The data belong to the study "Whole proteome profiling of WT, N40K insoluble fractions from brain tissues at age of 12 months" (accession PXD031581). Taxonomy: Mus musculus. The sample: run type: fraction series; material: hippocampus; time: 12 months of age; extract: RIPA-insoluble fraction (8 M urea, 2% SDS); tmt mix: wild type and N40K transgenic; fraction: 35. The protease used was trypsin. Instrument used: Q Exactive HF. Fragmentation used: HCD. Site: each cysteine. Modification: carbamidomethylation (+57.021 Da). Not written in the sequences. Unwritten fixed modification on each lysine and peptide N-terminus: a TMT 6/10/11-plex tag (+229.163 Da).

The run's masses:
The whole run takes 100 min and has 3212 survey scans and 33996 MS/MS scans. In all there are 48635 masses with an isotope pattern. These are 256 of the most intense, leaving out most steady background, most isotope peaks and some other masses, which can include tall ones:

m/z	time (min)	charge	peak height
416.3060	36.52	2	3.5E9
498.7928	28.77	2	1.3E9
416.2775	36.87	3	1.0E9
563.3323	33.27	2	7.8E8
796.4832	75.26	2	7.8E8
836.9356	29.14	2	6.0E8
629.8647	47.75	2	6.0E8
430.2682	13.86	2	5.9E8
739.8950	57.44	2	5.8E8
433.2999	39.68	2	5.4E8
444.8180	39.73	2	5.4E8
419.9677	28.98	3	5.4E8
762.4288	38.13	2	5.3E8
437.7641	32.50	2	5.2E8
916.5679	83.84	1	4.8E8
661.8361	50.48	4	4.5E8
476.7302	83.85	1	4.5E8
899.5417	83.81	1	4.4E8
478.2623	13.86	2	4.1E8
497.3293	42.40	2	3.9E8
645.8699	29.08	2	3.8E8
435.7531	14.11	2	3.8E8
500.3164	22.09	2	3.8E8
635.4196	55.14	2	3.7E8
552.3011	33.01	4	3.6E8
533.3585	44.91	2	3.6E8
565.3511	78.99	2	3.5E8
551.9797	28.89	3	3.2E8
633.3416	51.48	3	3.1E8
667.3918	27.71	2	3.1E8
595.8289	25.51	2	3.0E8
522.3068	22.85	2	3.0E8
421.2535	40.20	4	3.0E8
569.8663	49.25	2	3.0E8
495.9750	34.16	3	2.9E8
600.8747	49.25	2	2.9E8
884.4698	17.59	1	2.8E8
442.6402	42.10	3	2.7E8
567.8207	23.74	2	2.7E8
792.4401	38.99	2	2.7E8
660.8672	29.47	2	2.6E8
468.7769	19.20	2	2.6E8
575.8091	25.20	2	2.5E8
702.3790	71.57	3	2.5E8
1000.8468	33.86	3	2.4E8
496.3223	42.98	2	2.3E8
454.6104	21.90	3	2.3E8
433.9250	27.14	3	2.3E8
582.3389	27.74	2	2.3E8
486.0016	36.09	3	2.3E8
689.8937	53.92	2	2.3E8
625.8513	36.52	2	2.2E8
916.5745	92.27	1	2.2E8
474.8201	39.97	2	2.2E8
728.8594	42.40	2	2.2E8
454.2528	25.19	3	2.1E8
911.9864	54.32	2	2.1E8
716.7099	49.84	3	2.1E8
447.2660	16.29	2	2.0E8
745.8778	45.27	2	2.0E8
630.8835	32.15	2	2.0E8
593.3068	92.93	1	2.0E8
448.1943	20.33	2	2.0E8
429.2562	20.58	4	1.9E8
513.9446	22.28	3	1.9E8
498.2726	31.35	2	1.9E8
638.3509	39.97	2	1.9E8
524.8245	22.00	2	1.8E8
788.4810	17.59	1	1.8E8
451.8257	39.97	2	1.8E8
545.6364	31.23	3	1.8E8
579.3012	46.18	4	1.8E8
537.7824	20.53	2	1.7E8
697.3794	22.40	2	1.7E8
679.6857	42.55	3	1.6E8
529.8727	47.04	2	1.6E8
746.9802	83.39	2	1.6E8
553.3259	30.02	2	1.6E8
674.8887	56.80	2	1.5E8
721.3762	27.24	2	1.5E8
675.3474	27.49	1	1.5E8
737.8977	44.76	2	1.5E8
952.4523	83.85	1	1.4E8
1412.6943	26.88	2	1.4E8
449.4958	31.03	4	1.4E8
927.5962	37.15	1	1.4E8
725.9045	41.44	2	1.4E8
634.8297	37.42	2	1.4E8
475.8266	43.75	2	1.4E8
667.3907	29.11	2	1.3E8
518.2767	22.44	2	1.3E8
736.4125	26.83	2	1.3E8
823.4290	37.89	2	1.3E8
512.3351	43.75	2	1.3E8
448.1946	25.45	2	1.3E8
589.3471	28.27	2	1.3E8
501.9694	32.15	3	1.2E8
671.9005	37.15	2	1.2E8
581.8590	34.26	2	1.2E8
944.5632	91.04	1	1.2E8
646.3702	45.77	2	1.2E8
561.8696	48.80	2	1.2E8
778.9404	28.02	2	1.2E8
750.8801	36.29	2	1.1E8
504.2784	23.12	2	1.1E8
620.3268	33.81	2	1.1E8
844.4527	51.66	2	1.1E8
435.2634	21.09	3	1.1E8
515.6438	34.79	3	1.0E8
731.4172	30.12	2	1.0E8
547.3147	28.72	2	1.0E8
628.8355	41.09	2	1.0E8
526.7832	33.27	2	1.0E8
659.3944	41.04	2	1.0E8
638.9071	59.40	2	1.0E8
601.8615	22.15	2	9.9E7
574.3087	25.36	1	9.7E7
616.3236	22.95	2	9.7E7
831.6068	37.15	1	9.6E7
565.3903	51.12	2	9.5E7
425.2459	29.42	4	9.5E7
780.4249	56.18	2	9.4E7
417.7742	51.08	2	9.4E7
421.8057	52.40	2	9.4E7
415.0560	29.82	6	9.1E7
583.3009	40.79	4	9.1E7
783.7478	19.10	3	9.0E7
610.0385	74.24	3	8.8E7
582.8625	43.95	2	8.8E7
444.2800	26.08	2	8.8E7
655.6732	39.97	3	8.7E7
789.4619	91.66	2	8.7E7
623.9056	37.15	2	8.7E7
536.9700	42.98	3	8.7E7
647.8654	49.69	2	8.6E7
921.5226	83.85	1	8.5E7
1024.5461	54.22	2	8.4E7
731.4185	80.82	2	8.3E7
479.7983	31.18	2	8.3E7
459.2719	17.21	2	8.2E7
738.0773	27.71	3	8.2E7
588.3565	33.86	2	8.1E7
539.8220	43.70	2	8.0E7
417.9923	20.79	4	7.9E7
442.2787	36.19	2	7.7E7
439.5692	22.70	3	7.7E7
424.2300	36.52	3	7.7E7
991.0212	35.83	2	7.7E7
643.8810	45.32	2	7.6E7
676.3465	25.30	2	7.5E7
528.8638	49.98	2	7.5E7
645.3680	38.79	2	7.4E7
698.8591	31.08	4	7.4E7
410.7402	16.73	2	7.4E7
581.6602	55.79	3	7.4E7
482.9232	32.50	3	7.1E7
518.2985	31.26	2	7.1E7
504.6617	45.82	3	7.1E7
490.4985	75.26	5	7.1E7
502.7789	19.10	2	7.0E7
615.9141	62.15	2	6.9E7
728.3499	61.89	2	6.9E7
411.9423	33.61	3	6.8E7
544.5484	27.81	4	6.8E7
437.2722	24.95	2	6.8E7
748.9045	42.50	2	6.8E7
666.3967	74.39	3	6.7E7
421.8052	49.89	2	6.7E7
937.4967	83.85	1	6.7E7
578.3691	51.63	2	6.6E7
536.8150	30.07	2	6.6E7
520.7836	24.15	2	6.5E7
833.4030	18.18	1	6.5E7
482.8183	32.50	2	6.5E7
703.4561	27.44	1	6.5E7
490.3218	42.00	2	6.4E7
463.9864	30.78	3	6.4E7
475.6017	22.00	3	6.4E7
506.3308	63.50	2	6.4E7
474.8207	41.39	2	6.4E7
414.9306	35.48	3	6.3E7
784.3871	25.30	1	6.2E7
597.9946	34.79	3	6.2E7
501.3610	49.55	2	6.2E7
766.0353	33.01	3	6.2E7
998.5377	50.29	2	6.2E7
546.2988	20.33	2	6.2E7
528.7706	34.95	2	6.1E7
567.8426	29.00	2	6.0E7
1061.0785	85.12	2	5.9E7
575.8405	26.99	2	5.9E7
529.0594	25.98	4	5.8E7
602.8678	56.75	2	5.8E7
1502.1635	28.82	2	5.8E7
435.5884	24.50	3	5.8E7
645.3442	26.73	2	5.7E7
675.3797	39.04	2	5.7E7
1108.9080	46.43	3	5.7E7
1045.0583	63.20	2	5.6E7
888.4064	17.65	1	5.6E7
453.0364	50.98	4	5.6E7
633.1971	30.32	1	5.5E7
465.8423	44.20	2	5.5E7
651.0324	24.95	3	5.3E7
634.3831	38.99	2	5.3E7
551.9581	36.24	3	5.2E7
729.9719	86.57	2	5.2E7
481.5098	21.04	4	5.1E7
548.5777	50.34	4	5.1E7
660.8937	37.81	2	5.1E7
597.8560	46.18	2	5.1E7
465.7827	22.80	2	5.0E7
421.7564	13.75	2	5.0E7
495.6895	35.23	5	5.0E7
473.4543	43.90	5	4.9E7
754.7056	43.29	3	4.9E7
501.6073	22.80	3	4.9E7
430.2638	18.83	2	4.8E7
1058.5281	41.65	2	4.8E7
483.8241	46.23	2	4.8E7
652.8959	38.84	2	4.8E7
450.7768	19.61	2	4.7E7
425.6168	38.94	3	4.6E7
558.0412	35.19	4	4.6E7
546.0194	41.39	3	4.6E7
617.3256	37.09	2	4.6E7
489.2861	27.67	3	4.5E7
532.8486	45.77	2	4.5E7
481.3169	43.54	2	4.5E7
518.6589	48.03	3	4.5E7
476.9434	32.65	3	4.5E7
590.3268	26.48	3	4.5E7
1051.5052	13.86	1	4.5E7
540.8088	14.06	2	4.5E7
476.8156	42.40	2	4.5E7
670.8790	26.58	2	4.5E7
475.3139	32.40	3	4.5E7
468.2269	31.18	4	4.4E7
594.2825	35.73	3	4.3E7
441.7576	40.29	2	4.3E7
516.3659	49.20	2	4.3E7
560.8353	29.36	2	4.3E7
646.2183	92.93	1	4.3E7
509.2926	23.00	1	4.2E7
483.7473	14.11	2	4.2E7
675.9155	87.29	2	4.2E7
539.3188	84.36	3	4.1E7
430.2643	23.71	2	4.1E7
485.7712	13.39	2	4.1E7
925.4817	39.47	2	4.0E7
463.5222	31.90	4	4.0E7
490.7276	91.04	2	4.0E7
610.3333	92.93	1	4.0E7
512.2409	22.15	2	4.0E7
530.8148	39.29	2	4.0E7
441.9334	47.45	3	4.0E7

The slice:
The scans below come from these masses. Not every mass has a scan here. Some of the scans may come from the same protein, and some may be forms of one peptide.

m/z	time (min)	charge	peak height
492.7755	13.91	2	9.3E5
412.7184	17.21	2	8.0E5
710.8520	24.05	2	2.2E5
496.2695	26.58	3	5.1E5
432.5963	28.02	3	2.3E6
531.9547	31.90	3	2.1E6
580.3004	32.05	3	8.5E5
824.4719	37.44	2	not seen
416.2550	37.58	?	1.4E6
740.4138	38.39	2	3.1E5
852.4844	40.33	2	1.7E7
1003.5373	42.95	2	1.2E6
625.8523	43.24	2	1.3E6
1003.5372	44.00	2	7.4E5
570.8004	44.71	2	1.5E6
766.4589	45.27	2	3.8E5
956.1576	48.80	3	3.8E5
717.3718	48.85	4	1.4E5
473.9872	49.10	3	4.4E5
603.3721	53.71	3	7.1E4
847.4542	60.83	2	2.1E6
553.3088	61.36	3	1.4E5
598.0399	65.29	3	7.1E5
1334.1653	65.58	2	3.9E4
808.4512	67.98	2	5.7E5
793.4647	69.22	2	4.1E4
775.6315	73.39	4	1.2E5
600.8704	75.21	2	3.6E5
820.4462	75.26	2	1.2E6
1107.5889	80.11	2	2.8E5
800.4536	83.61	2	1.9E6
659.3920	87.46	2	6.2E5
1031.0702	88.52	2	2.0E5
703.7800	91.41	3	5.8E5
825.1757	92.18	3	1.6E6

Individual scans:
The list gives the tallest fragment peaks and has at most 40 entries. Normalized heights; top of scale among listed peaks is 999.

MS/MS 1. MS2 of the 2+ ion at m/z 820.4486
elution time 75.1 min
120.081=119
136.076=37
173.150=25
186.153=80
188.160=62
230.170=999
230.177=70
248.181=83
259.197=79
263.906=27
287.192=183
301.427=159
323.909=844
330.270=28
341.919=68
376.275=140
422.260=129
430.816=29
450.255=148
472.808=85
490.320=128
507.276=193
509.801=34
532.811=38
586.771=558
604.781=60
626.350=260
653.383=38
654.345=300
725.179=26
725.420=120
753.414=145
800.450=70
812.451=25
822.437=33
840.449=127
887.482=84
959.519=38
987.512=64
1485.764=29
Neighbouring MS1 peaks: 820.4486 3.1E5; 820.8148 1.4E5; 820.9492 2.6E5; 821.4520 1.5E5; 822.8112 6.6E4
Proposed sequence: GYGFVSFYNK (99%)
Explained peaks: y_1 +K = 376.275, y_2 +N = 490.320, y_3 +Y = 653.383, y_4 +F = 800.450, y_5 +S = 887.482, b_1 +G = 287.192, b_2 +Y = 450.255, b_3 +G = 507.276, b_4 +F = 654.345, b_5 +V = 753.414, b_6 +S = 840.449, b_7 +F = 987.512, b_6-H2O = 822.437, a_1 = 259.197, a_2 = 422.260, a_4 = 626.350, a_5 = 725.420, a_6 = 812.451, a_7 = 959.519, immonium F = 120.081, immonium Y = 136.076, cleaved tag = 230.170

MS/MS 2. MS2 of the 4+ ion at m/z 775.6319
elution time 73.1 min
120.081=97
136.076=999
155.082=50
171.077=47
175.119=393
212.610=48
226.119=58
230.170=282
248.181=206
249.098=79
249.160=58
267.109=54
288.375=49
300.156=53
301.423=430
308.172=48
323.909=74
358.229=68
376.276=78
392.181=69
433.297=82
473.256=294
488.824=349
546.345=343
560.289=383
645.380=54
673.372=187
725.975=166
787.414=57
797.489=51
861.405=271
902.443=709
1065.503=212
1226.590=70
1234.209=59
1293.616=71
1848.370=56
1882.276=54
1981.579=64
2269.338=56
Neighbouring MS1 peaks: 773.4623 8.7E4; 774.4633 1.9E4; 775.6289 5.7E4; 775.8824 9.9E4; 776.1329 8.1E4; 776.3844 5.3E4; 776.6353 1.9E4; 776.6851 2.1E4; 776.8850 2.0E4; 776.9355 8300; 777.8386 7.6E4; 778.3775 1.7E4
Proposed sequence: QDSLNDYLDAIEHNGPARPGAASSSER (90%)
Explained peaks: y_1 +R = 175.119, y_9 = 861.405, b_1 +Q = 358.229, b_2 +D = 473.256, b_3 +S = 560.289, b_4 +L = 673.372, b_5 +N = 787.414, b_6 +D = 902.443, b_7 +Y = 1065.503, b_9 +LD = 1293.616, a_4 = 645.380, int GP = 155.082, int GPA = 226.119, int EH-H2O = 249.098, int EH = 267.109, int LDA = 300.156, int DYL = 392.181, immonium Y = 136.076, cleaved tag = 230.170

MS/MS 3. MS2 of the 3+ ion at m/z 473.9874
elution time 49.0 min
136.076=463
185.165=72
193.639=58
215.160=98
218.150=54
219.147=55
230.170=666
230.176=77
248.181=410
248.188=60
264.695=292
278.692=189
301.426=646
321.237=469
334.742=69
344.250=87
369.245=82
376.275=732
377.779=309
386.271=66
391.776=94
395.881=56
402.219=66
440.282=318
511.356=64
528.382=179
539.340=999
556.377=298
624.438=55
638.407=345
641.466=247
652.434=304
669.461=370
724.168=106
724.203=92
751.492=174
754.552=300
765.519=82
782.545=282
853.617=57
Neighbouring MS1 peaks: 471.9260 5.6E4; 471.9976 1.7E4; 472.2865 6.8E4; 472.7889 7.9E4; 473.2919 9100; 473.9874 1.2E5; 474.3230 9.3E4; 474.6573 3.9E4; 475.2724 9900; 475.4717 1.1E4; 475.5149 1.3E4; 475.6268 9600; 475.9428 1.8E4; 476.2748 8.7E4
Proposed sequence: RAVILVYK (99%)
Explained peaks: y_1 +K = 376.275, y_2 +Y = 539.340, y_3 +V = 638.407, y_4 +L = 751.492, b_1 +R = 386.271, b_1 2+ = 193.639, b_3 +AV = 556.377, b_3 2+ = 278.692, b_4 +I = 669.461, b_5 +L = 782.545, b_5 2+ = 391.776, b_2-NH3 = 440.282, b_4-NH3 = 652.434, b_5-NH3 = 765.519, a_3 = 528.382, a_4 = 641.466, a_5 = 754.552, immonium Y = 136.076, cleaved tag = 230.170

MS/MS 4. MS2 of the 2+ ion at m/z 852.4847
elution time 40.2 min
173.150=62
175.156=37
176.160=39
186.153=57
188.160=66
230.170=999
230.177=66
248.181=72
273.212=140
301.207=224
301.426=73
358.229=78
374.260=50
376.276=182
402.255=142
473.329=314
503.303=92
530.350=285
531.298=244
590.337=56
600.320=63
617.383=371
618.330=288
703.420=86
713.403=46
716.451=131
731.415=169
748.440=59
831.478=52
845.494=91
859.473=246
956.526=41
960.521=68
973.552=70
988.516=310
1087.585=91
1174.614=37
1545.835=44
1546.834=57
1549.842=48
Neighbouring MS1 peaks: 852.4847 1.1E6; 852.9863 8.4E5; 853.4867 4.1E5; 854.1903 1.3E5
Proposed sequence: ATESLQEVSGPK (99%)
Explained peaks: y_1 +K = 376.276, y_2 +P = 473.329, y_3 +G = 530.350, y_4 +S = 617.383, y_5 +V = 716.451, y_6 +E = 845.494, y_7 +Q = 973.552, b_1 +A = 301.207, b_2 +T = 402.255, b_3 +E = 531.298, b_4 +S = 618.330, b_5 +L = 731.415, b_6 +Q = 859.473, b_7 +E = 988.516, b_8 +V = 1087.585, b_9 +S = 1174.614, y_7-NH3 = 956.526, b_4-H2O = 600.320, b_5-H2O = 713.403, a_1 = 273.212, a_2 = 374.260, a_3 = 503.303, a_4 = 590.337, a_5 = 703.420, a_6 = 831.478, a_7 = 960.521, cleaved tag = 230.170

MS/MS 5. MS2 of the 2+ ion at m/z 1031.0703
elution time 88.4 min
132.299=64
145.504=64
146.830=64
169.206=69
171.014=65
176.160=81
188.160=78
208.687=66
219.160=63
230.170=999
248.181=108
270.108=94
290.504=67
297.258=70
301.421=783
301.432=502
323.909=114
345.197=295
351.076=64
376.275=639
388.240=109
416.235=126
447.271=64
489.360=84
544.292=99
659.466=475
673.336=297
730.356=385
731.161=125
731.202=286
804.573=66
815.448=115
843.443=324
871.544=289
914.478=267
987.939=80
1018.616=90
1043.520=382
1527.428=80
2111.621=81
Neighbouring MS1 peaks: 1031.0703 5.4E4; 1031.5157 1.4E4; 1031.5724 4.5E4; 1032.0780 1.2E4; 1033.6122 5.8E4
Proposed sequence: DAQEGLAEFPDGLIK (99%)
Explained peaks: y_1 +K = 376.275, y_2 +I = 489.360, y_4 +GL = 659.466, y_6 +PD = 871.544, y_7 +F = 1018.616, b_1 +D = 345.197, b_2 +A = 416.235, b_3 +Q = 544.292, b_4 +E = 673.336, b_5 +G = 730.356, b_6 +L = 843.443, b_7 +A = 914.478, b_8 +E = 1043.520, a_2 = 388.240, a_6 = 815.448, int PDG = 270.108, cleaved tag = 230.170

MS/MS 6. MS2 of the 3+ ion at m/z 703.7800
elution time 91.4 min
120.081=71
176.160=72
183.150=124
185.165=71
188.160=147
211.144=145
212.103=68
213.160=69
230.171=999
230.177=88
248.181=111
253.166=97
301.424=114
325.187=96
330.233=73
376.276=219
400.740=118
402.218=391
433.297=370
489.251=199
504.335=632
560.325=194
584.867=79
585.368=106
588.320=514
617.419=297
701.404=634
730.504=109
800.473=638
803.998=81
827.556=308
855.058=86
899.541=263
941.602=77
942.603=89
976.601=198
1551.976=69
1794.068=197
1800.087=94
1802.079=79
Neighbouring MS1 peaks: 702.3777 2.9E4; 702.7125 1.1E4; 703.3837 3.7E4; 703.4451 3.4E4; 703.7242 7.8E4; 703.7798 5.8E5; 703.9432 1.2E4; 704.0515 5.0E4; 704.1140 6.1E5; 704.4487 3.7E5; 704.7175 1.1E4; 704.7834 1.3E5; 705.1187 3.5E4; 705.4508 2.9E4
Proposed sequence: GDSVIVVLRNPLIAGK (99%)
Explained peaks: y_1 +K = 376.276, y_2 +G = 433.297, y_3 +A = 504.335, y_4 +I = 617.419, y_5 +L = 730.504, y_6 +P = 827.556, y_7 +N = 941.602, b_2 +GD = 402.218, b_3 +S = 489.251, b_4 +V = 588.320, b_5 +I = 701.404, b_6 +V = 800.473, b_7 +V = 899.541, b_9 2+ +LR = 584.867, a_4 = 560.325, int PL-CO = 183.150, int VI-CO = 185.165, int PL = 211.144, int NP = 212.103, int VI = 213.160, int NPL = 325.187, cleaved tag = 230.171, b_9 2+ isotope = 585.368, y_7 isotope = 942.603

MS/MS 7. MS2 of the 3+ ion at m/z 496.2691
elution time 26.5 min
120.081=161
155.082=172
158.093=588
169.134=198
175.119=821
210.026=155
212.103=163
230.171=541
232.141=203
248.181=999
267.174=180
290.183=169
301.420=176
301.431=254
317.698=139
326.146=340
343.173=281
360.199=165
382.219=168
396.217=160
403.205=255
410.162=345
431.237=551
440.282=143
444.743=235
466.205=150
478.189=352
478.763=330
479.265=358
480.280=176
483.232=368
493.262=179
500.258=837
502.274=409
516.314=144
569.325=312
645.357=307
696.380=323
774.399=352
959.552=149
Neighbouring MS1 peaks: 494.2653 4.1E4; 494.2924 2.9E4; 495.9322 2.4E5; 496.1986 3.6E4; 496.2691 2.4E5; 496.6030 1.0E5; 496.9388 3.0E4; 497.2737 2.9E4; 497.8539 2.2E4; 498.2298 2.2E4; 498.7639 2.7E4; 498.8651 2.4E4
Proposed sequence: FREEPVPGGNR (99%)
Explained peaks: y_1 +R = 175.119, y_4 +GGN = 403.205, y_5 +P = 500.258, y_7 +PV = 696.380, b_2 2+ +FR = 267.174, b_4 2+ +EE = 396.217, b_5 2+ +P = 444.743, y_1-NH3 = 158.093, y_5-NH3 = 483.232, b_2-NH3 = 516.314, b_3-NH3 = 645.357, b_4-NH3 = 774.399, int PGG = 212.103, int PGGN = 326.146, immonium F = 120.081, cleaved tag = 230.171

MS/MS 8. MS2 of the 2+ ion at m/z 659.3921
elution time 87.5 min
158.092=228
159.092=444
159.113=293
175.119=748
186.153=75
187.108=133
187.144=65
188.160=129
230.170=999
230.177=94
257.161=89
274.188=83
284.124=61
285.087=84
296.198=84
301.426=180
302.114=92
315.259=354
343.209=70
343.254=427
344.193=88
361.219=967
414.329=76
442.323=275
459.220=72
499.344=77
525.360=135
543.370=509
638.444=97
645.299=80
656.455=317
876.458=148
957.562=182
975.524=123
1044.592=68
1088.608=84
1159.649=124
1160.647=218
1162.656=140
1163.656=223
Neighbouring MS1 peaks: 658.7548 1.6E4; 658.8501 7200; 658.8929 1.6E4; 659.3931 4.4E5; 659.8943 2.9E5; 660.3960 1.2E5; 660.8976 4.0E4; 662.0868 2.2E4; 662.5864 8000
Proposed sequence: LVTLWDSVR (99%)
Explained peaks: y_1 +R = 175.119, y_2 +V = 274.188, y_3 +S = 361.219, y_7 = 876.458, y_8 +V = 975.524, b_1 +L = 343.254, b_2 +V = 442.323, b_3 +T = 543.370, b_4 +L = 656.455, b_6 +WD = 957.562, b_7 +S = 1044.592, y_1-NH3 = 158.092, y_2-NH3 = 257.161, y_3-H2O = 343.209, y_3-NH3 = 344.193, y_4-NH3 = 459.220, y_5-NH3 = 645.299, b_3-H2O = 525.360, b_4-H2O = 638.444, a_1 = 315.259, a_2 = 414.329, int SV-CO = 159.113, int SV = 187.108, int WD = 302.114, immonium W = 159.092, cleaved tag = 230.170

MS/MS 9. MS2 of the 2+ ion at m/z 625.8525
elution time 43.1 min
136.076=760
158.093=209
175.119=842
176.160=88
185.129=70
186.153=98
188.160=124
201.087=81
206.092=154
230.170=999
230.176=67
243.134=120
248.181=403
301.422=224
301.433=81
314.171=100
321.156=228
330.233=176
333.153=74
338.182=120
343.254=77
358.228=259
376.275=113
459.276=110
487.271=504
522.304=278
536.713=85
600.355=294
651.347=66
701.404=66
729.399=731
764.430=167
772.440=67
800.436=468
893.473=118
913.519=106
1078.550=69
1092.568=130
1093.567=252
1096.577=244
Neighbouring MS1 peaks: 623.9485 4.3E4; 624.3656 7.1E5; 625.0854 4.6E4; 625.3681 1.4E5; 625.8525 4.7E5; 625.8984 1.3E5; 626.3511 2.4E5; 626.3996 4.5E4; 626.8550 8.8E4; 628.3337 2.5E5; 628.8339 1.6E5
Proposed sequence: QEIEALYR (99%)
Explained peaks: y_1 +R = 175.119, y_2 +Y = 338.182, y_4 +AL = 522.304, y_5 +E = 651.347, y_6 +I = 764.430, y_7 +E = 893.473, b_1 +Q = 358.228, b_2 +E = 487.271, b_3 +I = 600.355, b_4 +E = 729.399, b_5 +A = 800.436, b_6 +L = 913.519, y_1-NH3 = 158.093, y_2-NH3 = 321.156, a_1 = 330.233, a_2 = 459.276, a_4 = 701.404, a_5 = 772.440, int AL = 185.129, int EA = 201.087, int EI = 243.134, int IEA = 314.171, immonium Y = 136.076, cleaved tag = 230.170

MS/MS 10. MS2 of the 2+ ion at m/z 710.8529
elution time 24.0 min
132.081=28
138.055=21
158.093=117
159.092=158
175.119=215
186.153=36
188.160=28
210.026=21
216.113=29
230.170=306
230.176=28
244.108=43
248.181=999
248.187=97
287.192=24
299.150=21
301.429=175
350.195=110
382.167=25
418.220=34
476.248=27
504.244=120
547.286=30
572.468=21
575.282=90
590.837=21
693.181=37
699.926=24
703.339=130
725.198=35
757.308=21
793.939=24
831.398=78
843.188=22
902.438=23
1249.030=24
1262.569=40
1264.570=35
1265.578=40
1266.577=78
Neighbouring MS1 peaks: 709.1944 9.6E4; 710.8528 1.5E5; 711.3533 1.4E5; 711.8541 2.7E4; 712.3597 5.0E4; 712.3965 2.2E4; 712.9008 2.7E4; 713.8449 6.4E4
Proposed sequence: GGCAQQATGWR (99%)
Explained peaks: y_1 +R = 175.119, y_3 +GW = 418.220, b_1 +G = 287.192, b_3 +GC = 504.244, b_4 +A = 575.282, b_5 +Q = 703.339, b_6 +Q = 831.398, b_7 +A = 902.438, y_1-NH3 = 158.093, a_3 = 476.248, a_4 = 547.286, immonium W = 159.092, cleaved tag = 230.170

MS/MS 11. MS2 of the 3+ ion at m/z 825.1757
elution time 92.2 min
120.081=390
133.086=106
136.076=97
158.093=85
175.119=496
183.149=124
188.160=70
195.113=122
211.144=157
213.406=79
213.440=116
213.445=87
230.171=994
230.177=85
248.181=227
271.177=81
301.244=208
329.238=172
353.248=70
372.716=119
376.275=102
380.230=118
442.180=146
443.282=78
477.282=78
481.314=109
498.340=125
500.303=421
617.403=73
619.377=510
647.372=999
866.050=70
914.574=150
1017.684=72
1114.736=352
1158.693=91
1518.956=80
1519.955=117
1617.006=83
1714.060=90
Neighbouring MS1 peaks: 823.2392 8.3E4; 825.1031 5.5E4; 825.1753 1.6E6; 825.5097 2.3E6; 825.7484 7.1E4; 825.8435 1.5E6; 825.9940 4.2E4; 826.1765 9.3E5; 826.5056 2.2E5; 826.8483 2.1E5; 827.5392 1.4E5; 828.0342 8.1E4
Proposed sequence: VGGGFPPPPPARPPPVLLPLLR (90%)
Explained peaks: y_1 +R = 175.119, y_4 +PLL = 498.340, y_9 = 1017.684, y_10 +P = 1114.736, b_1 +V = 329.238, b_3 +GG = 443.282, b_4 +G = 500.303, b_5 +F = 647.372, y_1-NH3 = 158.093, y_2-NH3 = 271.177, y_4-NH3 = 481.314, y_14-NH3 = 1518.956, a_1 = 301.244, a_5 = 619.377, int LP-CO = 183.149, int PP = 195.113, int LP = 211.144, int PPPVLL = 617.403, immonium F = 120.081, cleaved tag = 230.171, y_14-NH3 isotope = 1519.955

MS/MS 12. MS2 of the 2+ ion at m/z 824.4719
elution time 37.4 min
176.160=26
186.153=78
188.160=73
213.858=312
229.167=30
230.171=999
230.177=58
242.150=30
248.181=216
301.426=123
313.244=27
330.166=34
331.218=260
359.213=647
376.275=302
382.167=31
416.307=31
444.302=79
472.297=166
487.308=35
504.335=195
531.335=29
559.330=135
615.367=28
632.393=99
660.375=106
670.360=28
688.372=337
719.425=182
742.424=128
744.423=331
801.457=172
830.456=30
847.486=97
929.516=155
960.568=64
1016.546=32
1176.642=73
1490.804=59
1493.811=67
Proposed sequence: EISELQSQQK (99%)
Explained peaks: y_1 +K = 376.275, y_2 +Q = 504.335, y_3 +Q = 632.393, y_4 +S = 719.425, y_5 +Q = 847.486, y_6 +L = 960.568, y_8 +SE = 1176.642, b_1 +E = 359.213, b_2 +I = 472.297, b_3 +S = 559.330, b_4 +E = 688.372, b_5 +L = 801.457, b_6 +Q = 929.516, b_7 +S = 1016.546, y_2-NH3 = 487.308, y_3-NH3 = 615.367, y_5-NH3 = 830.456, b_4-H2O = 670.360, a_1 = 331.218, a_2 = 444.302, a_3 = 531.335, a_4 = 660.375, int LQ = 242.150, int ISE = 330.166, cleaved tag = 230.171

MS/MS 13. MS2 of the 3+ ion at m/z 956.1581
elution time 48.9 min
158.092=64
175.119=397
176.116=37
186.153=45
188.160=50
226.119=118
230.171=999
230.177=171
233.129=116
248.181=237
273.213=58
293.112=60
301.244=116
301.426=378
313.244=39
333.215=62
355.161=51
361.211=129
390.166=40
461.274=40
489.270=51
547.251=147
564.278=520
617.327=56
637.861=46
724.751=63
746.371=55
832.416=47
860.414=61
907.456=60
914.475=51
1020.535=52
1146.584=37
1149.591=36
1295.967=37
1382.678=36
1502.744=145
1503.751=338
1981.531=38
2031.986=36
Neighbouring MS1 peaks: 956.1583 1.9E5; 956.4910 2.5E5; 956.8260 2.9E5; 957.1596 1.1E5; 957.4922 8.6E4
Proposed sequence: MQQENM(ox)KPQEQLTLEPYER (99%)
Explained peaks: y_1 +R = 175.119, y_4 +PYE = 564.278, y_7 +TLE = 907.456, y_8 +L = 1020.535, y_12 = 1502.744, b_1 +M = 361.211, b_2 +Q = 489.270, b_3 +Q = 617.327, b_4 +E = 746.371, b_5 +N = 860.414, y_1-NH3 = 158.092, y_4-NH3 = 547.251, a_1 = 333.215, a_2 = 461.274, a_5 = 832.416, int PQE = 355.161, int EPY = 390.166, cleaved tag = 230.171

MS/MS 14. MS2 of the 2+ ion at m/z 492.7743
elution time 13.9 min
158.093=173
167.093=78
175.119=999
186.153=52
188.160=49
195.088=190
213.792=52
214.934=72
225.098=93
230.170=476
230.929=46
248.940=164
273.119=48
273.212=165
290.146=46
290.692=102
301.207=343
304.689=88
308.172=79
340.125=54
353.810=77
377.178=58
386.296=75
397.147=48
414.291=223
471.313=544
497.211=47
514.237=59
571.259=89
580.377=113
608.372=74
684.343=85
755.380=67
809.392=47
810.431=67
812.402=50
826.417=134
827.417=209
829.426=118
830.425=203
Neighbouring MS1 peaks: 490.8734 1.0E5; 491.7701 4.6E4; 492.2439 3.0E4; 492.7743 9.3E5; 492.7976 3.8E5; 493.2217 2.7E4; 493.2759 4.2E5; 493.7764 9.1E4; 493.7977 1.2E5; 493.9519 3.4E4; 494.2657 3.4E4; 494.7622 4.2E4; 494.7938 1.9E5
Proposed sequence: ALGHSDR (99%)
Explained peaks: y_1 +R = 175.119, y_2 +D = 290.146, y_3 +S = 377.178, y_4 +H = 514.237, y_5 +G = 571.259, y_6 +L = 684.343, b_1 +A = 301.207, b_2 +L = 414.291, b_3 +G = 471.313, b_4 +H = 608.372, b_4 2+ = 304.689, b_6 +SD = 810.431, y_1-NH3 = 158.093, y_2-NH3 = 273.119, y_4-NH3 = 497.211, a_1 = 273.212, a_2 = 386.296, a_4 = 580.377, int GH-CO = 167.093, int GH = 195.088, int HS = 225.098, int LGH = 308.172, int HSD = 340.125, int GHSD = 397.147, cleaved tag = 230.170

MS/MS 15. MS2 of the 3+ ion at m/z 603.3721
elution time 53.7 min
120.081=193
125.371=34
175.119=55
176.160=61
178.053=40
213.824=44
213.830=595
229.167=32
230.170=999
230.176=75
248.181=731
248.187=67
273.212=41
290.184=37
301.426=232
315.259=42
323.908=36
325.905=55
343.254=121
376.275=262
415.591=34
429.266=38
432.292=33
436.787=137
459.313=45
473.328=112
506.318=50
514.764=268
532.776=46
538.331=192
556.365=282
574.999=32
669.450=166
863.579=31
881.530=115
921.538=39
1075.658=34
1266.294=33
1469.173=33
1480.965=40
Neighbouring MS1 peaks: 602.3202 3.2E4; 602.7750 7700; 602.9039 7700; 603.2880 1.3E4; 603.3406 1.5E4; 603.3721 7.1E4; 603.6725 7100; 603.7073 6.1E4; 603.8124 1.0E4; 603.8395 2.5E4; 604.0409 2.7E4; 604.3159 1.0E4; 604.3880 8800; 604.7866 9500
Proposed sequence: LYKPDIPM(ox)K (90%)
Explained peaks: y_1 +K = 376.275, b_1 +L = 343.254, b_2 +Y = 506.318, b_3 +K = 863.579, b_3 2+ = 432.292, b_5 +PD = 1075.658, b_5 2+ = 538.331, y_2-CH4SO = 459.313, y_3-CH4SO = 556.365, y_4-CH4SO = 669.450, y_6-CH4SO = 881.530, a_1 = 315.259, cleaved tag = 230.170

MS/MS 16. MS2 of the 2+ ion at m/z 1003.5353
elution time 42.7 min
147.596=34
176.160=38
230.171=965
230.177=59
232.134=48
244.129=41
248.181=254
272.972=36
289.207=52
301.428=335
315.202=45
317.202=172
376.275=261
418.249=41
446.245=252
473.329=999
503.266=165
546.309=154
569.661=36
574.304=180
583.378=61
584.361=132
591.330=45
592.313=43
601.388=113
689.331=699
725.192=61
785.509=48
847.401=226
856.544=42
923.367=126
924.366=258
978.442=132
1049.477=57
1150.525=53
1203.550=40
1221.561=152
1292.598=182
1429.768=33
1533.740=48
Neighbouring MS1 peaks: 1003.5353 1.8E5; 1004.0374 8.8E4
Proposed sequence: SEGAN(deam)GTMATAAIQPK (99%)
Explained peaks: y_1 +K = 376.275, y_2 +P = 473.329, y_3 +Q = 601.388, y_5 +AI = 785.509, y_6 +A = 856.544, b_1 +S = 317.202, b_2 +E = 446.245, b_3 +G = 503.266, b_4 +A = 574.304, b_5 +N(deam) = 689.331, b_7 +GT = 847.401, b_8 +M = 978.442, b_9 +A = 1049.477, b_10 +T = 1150.525, b_11 +A = 1221.561, b_12 +A = 1292.598, b_14 +IQ = 1533.740, y_3-H2O = 583.378, y_3-NH3 = 584.361, b_11-H2O = 1203.550, a_1 = 289.207, a_2 = 418.249, a_4 = 546.309, int ATA = 244.129, cleaved tag = 230.171

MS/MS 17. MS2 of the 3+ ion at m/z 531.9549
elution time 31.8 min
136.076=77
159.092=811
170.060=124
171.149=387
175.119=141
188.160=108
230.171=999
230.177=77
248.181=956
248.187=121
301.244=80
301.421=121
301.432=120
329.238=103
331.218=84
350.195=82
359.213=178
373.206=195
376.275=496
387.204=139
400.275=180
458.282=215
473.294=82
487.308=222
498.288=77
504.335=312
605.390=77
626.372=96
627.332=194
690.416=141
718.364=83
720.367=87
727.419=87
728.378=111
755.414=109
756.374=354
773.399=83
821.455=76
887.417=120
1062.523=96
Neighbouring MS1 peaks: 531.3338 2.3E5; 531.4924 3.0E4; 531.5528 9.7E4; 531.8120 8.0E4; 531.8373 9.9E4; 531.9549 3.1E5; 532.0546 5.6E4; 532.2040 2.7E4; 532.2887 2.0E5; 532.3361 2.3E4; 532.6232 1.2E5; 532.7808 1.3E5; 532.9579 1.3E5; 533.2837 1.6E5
Proposed sequence: EREEMWQK (99%)
Explained peaks: y_1 +K = 376.275, y_2 +Q = 504.335, y_3 +W = 690.416, y_4 +M = 821.455, b_1 +E = 359.213, b_4 +REE = 773.399, b_4 2+ = 387.204, y_2-NH3 = 487.308, y_6-NH3 = 1062.523, b_2-NH3 = 498.288, b_3-NH3 = 627.332, b_4-NH3 = 756.374, b_5-NH3 = 887.417, a_1 = 331.218, immonium W = 159.092, cleaved tag = 230.171

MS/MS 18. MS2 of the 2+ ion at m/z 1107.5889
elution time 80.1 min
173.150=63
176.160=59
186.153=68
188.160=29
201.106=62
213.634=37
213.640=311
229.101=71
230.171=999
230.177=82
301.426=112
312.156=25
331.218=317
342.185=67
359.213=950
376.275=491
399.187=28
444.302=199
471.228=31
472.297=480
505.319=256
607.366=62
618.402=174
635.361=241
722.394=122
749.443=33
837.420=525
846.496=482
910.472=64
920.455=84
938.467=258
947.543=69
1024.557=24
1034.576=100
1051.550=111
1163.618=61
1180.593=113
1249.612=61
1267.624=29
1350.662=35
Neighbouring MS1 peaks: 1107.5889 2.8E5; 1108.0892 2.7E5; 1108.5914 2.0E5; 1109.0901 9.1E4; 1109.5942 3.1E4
Proposed sequence: EIYSDTLESTPMLEK (99%)
Explained peaks: y_1 +K = 376.275, y_2 +E = 505.319, y_3 +L = 618.402, y_4 +M = 749.443, y_5 +P = 846.496, y_6 +T = 947.543, y_7 +S = 1034.576, y_8 +E = 1163.618, b_1 +E = 359.213, b_2 +I = 472.297, b_3 +Y = 635.361, b_4 +S = 722.394, b_5 +D = 837.420, b_6 +T = 938.467, b_7 +L = 1051.550, b_8 +E = 1180.593, b_9 +S = 1267.624, b_6-H2O = 920.455, b_9-H2O = 1249.612, b_10-H2O = 1350.662, a_1 = 331.218, a_2 = 444.302, a_3 = 607.366, a_6 = 910.472, int PM-CO = 201.106, int PM = 229.101, int PML = 342.185, int PMLE = 471.228, cleaved tag = 230.171

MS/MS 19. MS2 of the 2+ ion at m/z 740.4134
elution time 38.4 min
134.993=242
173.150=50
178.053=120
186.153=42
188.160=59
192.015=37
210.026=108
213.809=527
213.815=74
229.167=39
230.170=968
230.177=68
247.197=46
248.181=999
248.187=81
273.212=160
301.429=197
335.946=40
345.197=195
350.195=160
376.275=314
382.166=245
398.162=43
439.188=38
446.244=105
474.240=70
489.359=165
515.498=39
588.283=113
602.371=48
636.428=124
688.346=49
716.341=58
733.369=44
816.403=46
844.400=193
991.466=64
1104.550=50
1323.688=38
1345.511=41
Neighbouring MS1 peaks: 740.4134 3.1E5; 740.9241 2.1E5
Proposed sequence: DENQQFLK (99%)
Explained peaks: y_1 +K = 376.275, y_2 +L = 489.359, y_3 +F = 636.428, b_1 +D = 345.197, b_2 +E = 474.240, b_3 +N = 588.283, b_4 +Q = 716.341, b_5 +Q = 844.400, b_6 +F = 991.466, b_7 +L = 1104.550, a_2 = 446.244, a_4 = 688.346, a_5 = 816.403, cleaved tag = 230.170

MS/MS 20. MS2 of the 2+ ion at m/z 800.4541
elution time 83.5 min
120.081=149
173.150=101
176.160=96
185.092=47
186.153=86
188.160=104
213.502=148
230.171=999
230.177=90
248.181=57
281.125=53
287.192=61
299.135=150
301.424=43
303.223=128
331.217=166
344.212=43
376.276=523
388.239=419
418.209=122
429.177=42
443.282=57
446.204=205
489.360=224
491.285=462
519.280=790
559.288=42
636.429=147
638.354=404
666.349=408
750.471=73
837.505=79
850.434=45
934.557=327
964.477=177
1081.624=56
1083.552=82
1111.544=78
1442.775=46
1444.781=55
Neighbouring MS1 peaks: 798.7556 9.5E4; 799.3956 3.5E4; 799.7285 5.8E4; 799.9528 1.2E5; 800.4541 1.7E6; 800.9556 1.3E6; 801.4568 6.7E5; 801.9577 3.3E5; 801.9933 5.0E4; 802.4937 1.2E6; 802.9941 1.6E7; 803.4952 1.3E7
Proposed sequence: TGMFPSNFIK (99%)
Explained peaks: y_1 +K = 376.276, y_2 +I = 489.360, y_3 +F = 636.429, y_4 +N = 750.471, y_5 +S = 837.505, y_6 +P = 934.557, y_7 +F = 1081.624, b_1 +T = 331.217, b_2 +G = 388.239, b_3 +M = 519.280, b_4 +F = 666.349, b_6 +PS = 850.434, b_7 +N = 964.477, b_8 +F = 1111.544, a_1 = 303.223, a_3 = 491.285, a_4 = 638.354, a_8 = 1083.552, int PS = 185.092, int PSN-H2O = 281.125, int PSN = 299.135, int FPSN = 446.204, int PSNFI = 559.288, immonium F = 120.081, cleaved tag = 230.171

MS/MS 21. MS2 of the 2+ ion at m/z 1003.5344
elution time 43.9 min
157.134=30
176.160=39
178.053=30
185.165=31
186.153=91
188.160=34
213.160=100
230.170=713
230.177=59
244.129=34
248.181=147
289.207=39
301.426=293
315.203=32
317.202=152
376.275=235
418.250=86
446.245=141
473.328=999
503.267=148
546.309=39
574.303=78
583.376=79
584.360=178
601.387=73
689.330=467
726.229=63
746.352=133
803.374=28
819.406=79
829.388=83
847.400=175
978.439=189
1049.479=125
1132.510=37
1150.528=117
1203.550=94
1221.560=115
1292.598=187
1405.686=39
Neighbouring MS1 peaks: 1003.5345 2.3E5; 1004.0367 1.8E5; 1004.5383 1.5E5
The same precursor as scan 16. The peaks in common include scan 16's b_8, b_9, b_10, b_11, b_12, y_1, y_2 and y_3.
Proposed sequence: SEGAN(deam)GTMATAAIQPK (99%)
Explained peaks: y_1 +K = 376.275, y_2 +P = 473.328, y_3 +Q = 601.387, b_1 +S = 317.202, b_2 +E = 446.245, b_3 +G = 503.267, b_4 +A = 574.303, b_5 +N(deam) = 689.330, b_6 +G = 746.352, b_7 +T = 847.400, b_8 +M = 978.439, b_9 +A = 1049.479, b_10 +T = 1150.528, b_11 +A = 1221.560, b_12 +A = 1292.598, b_13 +I = 1405.686, y_3-H2O = 583.376, y_3-NH3 = 584.360, b_7-H2O = 829.388, b_10-H2O = 1132.510, b_11-H2O = 1203.550, a_1 = 289.207, a_2 = 418.250, a_4 = 546.309, a_7 = 819.406, int ATA = 244.129, cleaved tag = 230.170

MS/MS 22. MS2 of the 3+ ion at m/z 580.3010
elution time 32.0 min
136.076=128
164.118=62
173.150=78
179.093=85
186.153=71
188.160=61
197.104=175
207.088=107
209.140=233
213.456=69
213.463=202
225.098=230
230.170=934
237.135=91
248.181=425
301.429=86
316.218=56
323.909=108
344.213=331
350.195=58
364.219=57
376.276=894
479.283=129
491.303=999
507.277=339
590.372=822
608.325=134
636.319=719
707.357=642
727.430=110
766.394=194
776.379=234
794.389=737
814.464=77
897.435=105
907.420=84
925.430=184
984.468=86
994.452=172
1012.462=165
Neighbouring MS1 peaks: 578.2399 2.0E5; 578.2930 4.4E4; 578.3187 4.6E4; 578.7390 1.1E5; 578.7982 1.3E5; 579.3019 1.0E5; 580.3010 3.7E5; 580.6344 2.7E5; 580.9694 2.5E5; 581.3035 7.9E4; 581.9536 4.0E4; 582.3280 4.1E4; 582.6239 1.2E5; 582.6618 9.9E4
Proposed sequence: NYEASMSHVDK (99%)
Explained peaks: y_1 +K = 376.276, y_2 +D = 491.303, y_3 +V = 590.372, y_4 +H = 727.430, y_4 2+ = 364.219, y_5 +S = 814.464, b_1 +N = 344.213, b_2 +Y = 507.277, b_3 +E = 636.319, b_4 +A = 707.357, b_5 +S = 794.389, b_6 +M = 925.430, b_7 +S = 1012.462, b_5-H2O = 776.379, b_6-H2O = 907.420, b_7-H2O = 994.452, a_1 = 316.218, a_2 = 479.283, a_3 = 608.325, a_5 = 766.394, a_6 = 897.435, a_7 = 984.468, int SH-CO = 197.104, int SH-H2O = 207.088, int HV-CO = 209.140, int SH = 225.098, int HV = 237.135, immonium Y = 136.076, cleaved tag = 230.170

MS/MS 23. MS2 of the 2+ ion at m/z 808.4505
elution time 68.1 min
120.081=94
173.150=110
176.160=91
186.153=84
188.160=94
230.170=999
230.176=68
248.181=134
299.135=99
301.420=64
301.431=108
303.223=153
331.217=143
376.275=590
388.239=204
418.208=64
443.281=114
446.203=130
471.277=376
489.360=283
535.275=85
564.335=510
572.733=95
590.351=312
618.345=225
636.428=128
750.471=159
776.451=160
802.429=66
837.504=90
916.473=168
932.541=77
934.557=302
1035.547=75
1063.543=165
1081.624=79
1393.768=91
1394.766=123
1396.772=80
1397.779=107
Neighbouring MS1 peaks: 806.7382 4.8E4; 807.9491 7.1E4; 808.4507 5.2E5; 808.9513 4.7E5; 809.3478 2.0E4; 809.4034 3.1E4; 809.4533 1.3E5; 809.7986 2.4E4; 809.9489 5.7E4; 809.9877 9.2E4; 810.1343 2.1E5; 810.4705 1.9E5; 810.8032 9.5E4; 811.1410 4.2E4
Compared with scan 20, this peptide measures about 15.99 Da heavier. The peaks in common include scan 20's b_2, y_1, y_2, y_3, y_4, y_5, y_6 and y_7. Moved by the same mass: scan 20's b_3 to 535.275.
Proposed sequence: TGM(ox)FPSNFIK (99%)
Explained peaks: y_1 +K = 376.275, y_2 +I = 489.360, y_3 +F = 636.428, y_4 +N = 750.471, y_5 +S = 837.504, y_6 +P = 934.557, y_7 +F = 1081.624, b_1 +T = 331.217, b_2 +G = 388.239, b_3 +M(ox) = 535.275, b_3-CH4SO = 471.277, b_4-CH4SO = 618.345, b_6-CH4SO = 802.429, b_7-CH4SO = 916.473, b_8-CH4SO = 1063.543, a_1 = 303.223, p-CH4SO 2+ = 776.451, int PSN = 299.135, int FPSN = 446.203, immonium F = 120.081, cleaved tag = 230.170

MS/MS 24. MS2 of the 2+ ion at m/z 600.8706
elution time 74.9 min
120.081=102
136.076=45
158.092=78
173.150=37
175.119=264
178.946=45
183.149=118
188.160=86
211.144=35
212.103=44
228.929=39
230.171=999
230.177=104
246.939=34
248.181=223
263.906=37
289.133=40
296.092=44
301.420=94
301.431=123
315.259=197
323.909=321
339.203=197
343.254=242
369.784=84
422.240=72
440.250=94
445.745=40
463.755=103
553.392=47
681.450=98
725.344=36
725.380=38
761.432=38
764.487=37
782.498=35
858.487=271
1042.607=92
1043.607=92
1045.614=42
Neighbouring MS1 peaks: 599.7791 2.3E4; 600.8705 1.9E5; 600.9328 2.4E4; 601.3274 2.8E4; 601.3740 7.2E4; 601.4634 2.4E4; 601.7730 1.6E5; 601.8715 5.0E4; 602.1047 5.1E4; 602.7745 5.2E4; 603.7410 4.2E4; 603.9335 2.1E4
Proposed sequence: LPLQTIMR (99%)
Explained peaks: y_1 +R = 175.119, y_6 = 761.432, y_7 +P = 858.487, b_1 +L = 343.254, b_3 +PL = 553.392, b_4 +Q = 681.450, b_5 +T = 782.498, y_1-NH3 = 158.092, y_2-NH3 = 289.133, b_5-H2O = 764.487, a_1 = 315.259, int PLQ = 339.203, int PLQT = 440.250, cleaved tag = 230.171

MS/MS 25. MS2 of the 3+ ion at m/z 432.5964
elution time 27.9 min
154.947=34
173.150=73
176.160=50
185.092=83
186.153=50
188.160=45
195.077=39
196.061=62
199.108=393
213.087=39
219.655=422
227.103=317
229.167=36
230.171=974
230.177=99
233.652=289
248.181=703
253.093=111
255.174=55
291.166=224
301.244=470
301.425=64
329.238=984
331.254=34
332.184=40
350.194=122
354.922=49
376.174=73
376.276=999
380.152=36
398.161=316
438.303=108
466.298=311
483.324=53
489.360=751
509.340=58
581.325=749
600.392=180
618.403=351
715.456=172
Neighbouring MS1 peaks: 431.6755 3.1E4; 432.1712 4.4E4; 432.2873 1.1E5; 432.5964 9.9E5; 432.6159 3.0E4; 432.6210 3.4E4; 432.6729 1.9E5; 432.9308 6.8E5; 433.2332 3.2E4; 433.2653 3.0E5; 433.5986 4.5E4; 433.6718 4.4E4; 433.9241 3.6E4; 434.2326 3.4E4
Proposed sequence: VHDPEIK (99%)
Explained peaks: y_1 +K = 376.276, y_2 +I = 489.360, y_3 +E = 618.403, y_4 +P = 715.456, b_1 +V = 329.238, b_2 +H = 466.298, b_2 2+ = 233.652, b_3 +D = 581.325, b_3 2+ = 291.166, y_3-H2O = 600.392, a_1 = 301.244, a_2 = 438.303, int DP-CO = 185.092, int PE-CO = 199.108, int DP = 213.087, int PE = 227.103, int HD = 253.093, cleaved tag = 230.171

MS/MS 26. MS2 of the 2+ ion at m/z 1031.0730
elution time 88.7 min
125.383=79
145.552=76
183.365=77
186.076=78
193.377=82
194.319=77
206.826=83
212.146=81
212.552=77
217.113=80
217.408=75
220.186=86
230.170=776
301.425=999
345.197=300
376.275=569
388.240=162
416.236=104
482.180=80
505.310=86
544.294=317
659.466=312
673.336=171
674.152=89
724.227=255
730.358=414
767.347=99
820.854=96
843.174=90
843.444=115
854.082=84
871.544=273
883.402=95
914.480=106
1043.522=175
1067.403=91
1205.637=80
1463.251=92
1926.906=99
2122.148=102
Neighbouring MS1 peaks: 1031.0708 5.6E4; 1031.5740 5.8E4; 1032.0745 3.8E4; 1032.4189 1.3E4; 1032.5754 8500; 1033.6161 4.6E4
Same precursor as scan 5 and at about the same time. Shared peaks include that scan's b_4, b_5, b_6, b_7, b_8, y_1, y_4 and y_6.
Proposed sequence: DAQEGLAEFPDGLIK (99%)
Explained peaks: y_1 +K = 376.275, y_4 +GLI = 659.466, y_6 +PD = 871.544, b_1 +D = 345.197, b_2 +A = 416.236, b_3 +Q = 544.294, b_4 +E = 673.336, b_5 +G = 730.358, b_6 +L = 843.444, b_7 +A = 914.480, b_8 +E = 1043.522, a_2 = 388.240, cleaved tag = 230.170

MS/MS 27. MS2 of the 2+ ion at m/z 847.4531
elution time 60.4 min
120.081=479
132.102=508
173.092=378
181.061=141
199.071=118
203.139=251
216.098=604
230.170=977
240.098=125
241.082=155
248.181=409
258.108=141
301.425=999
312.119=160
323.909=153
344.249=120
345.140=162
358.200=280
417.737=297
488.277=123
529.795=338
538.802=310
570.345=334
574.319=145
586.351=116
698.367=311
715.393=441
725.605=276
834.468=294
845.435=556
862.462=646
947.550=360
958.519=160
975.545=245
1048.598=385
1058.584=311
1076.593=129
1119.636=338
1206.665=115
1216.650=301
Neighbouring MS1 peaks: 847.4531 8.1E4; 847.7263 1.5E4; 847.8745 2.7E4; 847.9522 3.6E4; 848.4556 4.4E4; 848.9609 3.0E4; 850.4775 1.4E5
Proposed sequence: RAEEFLTASQEAL (99%)
Explained peaks: y_1 +L = 132.102, y_2 +A = 203.139, b_3 +RAE = 586.351, b_4 +E = 715.393, b_5 +F = 862.462, b_6 +L = 975.545, b_6 2+ = 488.277, b_7 +T = 1076.593, b_7 2+ = 538.802, b_8 2+ +A = 574.319, b_4-NH3 = 698.367, b_5-NH3 = 845.435, b_6-NH3 = 958.519, b_7-H2O = 1058.584, b_7-H2O 2+ = 529.795, b_9-H2O = 1216.650, a_5 = 834.468, a_6 = 947.550, a_7 = 1048.598, int TA = 173.092, int SQ = 216.098, int QE-H2O = 240.098, int QE = 258.108, int SQE = 345.140, immonium F = 120.081, cleaved tag = 230.170

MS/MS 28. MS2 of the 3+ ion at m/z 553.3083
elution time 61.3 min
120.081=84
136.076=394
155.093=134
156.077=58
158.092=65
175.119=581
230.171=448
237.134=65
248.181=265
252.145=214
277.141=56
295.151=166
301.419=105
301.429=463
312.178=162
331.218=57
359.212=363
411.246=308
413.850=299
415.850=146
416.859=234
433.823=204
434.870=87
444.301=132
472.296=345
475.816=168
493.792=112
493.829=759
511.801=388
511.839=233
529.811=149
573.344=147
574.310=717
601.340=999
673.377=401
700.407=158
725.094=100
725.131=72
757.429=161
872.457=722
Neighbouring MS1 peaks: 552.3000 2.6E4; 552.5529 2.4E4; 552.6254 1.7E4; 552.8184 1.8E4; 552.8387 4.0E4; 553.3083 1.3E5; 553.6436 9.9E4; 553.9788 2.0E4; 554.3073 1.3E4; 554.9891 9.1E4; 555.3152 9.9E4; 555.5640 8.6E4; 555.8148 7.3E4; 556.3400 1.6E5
Proposed sequence: ELEVGDIVYVHR (99%)
Explained peaks: y_1 +R = 175.119, y_2 +H = 312.178, y_3 +V = 411.246, y_4 +Y = 574.310, y_5 +V = 673.377, b_1 +E = 359.212, b_2 +L = 472.296, b_3 +E = 601.340, b_4 +V = 700.407, b_5 +G = 757.429, b_6 +D = 872.457, y_1-NH3 = 158.092, y_2-NH3 = 295.151, a_1 = 331.218, a_2 = 444.301, a_3 = 573.344, int VH = 237.134, immonium Y = 136.076, cleaved tag = 230.171

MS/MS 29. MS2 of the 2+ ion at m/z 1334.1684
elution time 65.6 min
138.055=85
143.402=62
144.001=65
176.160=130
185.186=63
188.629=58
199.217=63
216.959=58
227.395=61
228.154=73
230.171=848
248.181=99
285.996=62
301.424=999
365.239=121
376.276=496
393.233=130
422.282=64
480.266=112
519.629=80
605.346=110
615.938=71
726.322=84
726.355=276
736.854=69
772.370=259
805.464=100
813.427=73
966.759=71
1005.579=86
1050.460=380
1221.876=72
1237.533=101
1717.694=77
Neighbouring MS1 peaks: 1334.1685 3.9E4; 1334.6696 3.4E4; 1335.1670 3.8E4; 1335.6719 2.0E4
Proposed sequence: YSYEYDADGQLQTVSINDK (90%)
Explained peaks: y_1 +K = 376.276, y_3 +ND = 605.346, y_5 +SI = 805.464, y_7 +TV = 1005.579, b_1 +Y = 393.233, b_2 +S = 480.266, b_4 +YE = 772.370, b_6 +YD = 1050.460, a_1 = 365.239, cleaved tag = 230.171

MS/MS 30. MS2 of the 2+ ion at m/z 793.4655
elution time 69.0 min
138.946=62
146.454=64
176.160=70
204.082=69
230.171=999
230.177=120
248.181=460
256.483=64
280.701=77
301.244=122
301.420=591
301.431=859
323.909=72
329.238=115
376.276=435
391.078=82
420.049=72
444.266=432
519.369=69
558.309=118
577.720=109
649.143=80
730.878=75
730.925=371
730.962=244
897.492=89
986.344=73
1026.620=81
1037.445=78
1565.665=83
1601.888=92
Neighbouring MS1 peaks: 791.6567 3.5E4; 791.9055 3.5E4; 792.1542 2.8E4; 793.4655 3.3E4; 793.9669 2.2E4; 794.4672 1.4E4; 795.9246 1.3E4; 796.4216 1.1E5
Proposed sequence: VDNPLEEAIK (98%)
Explained peaks: y_1 +K = 376.276, b_1 +V = 329.238, b_2 +D = 444.266, b_3 +N = 558.309, b_6 +PLE = 897.492, a_1 = 301.244, cleaved tag = 230.171

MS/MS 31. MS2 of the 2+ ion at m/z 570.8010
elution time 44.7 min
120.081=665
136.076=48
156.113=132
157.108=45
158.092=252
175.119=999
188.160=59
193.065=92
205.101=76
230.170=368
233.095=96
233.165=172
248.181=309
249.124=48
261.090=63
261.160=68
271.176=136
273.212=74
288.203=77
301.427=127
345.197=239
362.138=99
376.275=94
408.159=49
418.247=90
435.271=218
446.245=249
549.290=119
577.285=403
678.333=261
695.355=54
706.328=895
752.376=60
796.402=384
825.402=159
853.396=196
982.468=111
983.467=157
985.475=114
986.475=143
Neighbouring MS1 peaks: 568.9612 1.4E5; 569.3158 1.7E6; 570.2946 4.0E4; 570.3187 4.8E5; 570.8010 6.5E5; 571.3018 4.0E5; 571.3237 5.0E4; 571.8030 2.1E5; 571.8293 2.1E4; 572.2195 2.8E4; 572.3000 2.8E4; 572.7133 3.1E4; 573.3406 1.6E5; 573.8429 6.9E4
Proposed sequence: DTMEFIR (99%)
Explained peaks: y_1 +R = 175.119, y_2 +I = 288.203, y_3 +F = 435.271, y_5 +ME = 695.355, y_6 +T = 796.402, b_1 +D = 345.197, b_2 +T = 446.245, b_3 +M = 577.285, b_4 +E = 706.328, b_5 +F = 853.396, y_1-H2O = 157.108, y_1-NH3 = 158.092, y_2-NH3 = 271.176, y_5-NH3 = 678.333, a_2 = 418.247, a_3 = 549.290, a_5 = 825.402, int TM-CO = 205.101, int TM = 233.095, int FI-CO = 233.165, int ME = 261.090, int FI = 261.160, int TME = 362.138, int MEF = 408.159, immonium F = 120.081, cleaved tag = 230.170

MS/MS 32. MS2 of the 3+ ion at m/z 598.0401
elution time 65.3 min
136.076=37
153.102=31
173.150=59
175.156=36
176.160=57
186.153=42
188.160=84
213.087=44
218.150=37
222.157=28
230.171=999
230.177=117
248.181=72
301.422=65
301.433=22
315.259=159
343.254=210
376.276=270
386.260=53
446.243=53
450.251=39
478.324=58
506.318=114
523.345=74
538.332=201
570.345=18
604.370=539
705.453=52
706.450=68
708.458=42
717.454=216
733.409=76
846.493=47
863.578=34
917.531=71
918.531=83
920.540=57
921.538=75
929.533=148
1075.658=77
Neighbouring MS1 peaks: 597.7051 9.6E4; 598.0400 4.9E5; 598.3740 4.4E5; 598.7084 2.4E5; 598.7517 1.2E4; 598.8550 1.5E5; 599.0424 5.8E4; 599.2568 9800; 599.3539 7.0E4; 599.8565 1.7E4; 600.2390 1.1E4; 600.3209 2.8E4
Compared with scan 15, the neutral mass is about 16.00 Da lighter. Recurring here: scan 15's b_1, b_2, b_3, b_5, b_5 2+ and y_1.
Proposed sequence: LYKPDIPMK (99%)
Explained peaks: y_1 +K = 376.276, y_3 +PM = 604.370, y_4 +I = 717.454, y_6 +PD = 929.533, b_1 +L = 343.254, b_2 +Y = 506.318, b_3 +K = 863.578, b_5 +PD = 1075.658, b_5 2+ = 538.332, a_1 = 315.259, a_2 = 478.324, int PD = 213.087, int KPD = 570.345, int YKPD = 733.409, immonium Y = 136.076, cleaved tag = 230.171

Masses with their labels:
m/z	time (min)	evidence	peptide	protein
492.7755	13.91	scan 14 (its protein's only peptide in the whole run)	ALGHSDR	Pcdh10 (rests on one peptide)
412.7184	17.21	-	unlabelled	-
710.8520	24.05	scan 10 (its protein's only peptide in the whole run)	GGCAQQATGWR	Rbm6 (rests on one peptide)
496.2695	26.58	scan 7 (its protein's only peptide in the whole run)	FREEPVPGGNR	Mettl23 (rests on one peptide)
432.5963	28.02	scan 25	VHDPEIK	Wnk2
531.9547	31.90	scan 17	EREEMWQK	Ppp2r5d
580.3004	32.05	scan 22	NYEASMSHVDK	Inpp5a
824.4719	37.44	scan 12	EISELQSQQK	Wnk2
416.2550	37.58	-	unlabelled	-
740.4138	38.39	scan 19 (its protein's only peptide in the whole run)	DENQQFLK	Gbp4 (or a close relative) (rests on one peptide)
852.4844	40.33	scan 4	ATESLQEVSGPK	Oxr1
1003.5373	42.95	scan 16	SEGAN(deam)GTMATAAIQPK	Sh3kbp1
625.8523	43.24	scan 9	QEIEALYR	Wnk2
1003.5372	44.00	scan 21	SEGAN(deam)GTMATAAIQPK	Sh3kbp1
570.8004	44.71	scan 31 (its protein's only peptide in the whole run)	DTMEFIR	Ccp110 (rests on one peptide)
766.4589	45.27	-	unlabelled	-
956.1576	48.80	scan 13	MQQENM(ox)KPQEQLTLEPYER	Fbl
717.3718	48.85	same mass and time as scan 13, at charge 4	MQQENM(ox)KPQEQLTLEPYER	Fbl
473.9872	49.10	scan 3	RAVILVYK	Tiam2
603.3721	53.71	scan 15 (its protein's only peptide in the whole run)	LYKPDIPM(ox)K	Diaph2 (rests on one peptide)
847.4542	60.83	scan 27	RAEEFLTASQEAL	Ppp2r5d
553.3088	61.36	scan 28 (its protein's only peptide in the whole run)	ELEVGDIVYVHR	Cspg4 (rests on one peptide)
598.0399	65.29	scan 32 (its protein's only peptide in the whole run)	LYKPDIPMK	Diaph2 (rests on one peptide)
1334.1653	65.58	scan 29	YSYEYDADGQLQTVSINDK	Tenm4
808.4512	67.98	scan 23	TGM(ox)FPSNFIK	Sh3kbp1
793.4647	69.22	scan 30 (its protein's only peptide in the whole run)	VDNPLEEAIK	Naa16 (rests on one peptide)
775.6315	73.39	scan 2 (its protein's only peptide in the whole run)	QDSLNDYLDAIEHNGPARPGAASSSER	Hecw2 (rests on one peptide)
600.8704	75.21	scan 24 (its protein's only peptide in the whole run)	LPLQTIMR	Hid1 (rests on one peptide)
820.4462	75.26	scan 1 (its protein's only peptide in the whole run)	GYGFVSFYNK	Tial1 (rests on one peptide)
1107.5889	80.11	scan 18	EIYSDTLESTPMLEK	Inpp5a
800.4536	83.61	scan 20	TGMFPSNFIK	Sh3kbp1
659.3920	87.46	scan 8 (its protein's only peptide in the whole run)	LVTLWDSVR	Dlg2 (or a close relative) (rests on one peptide)
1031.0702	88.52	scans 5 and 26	DAQEGLAEFPDGLIK	Tiam2
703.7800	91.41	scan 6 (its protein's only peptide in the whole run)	GDSVIVVLRNPLIAGK	Snrpd2 (rests on one peptide)
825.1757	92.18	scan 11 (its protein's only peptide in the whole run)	VGGGFPPPPPARPPPVLLPLLR	Lmtk3 (rests on one peptide)

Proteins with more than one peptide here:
- Scans 3, 5 and 26: 2 peptides of Rho guanine nucleotide exchange factor TIAM2 (Tiam2, Q6ZPF3). These scans cover residues 1378-1385 and 1570-1584 of its 1715 residues.
- Scans 9, 12 and 25: 3 peptides of Serine/threonine-protein kinase WNK2 (Wnk2, Q3UH66). These scans cover residues 421-427 and 1852-1869 of its 2149 residues.
- Scans 16, 20, 21 and 23: 2 peptides of SH3 domain-containing kinase-binding protein 1 (Sh3kbp1, Q8R550). These scans cover residues 144-153 and 237-252 of its 709 residues.
- Scans 17 and 27: 2 peptides of Serine/threonine-protein phosphatase 2A 56 kDa regulatory subunit (Ppp2r5d, Q7TNL5). These scans cover residues 494-501 and 583-595 of its 595 residues.
- Scans 18 and 22: 2 peptides of Inositol polyphosphate-5-phosphatase A (Inpp5a, Q7TNC9). These scans cover residues 60-70 and 134-148 of its 412 residues.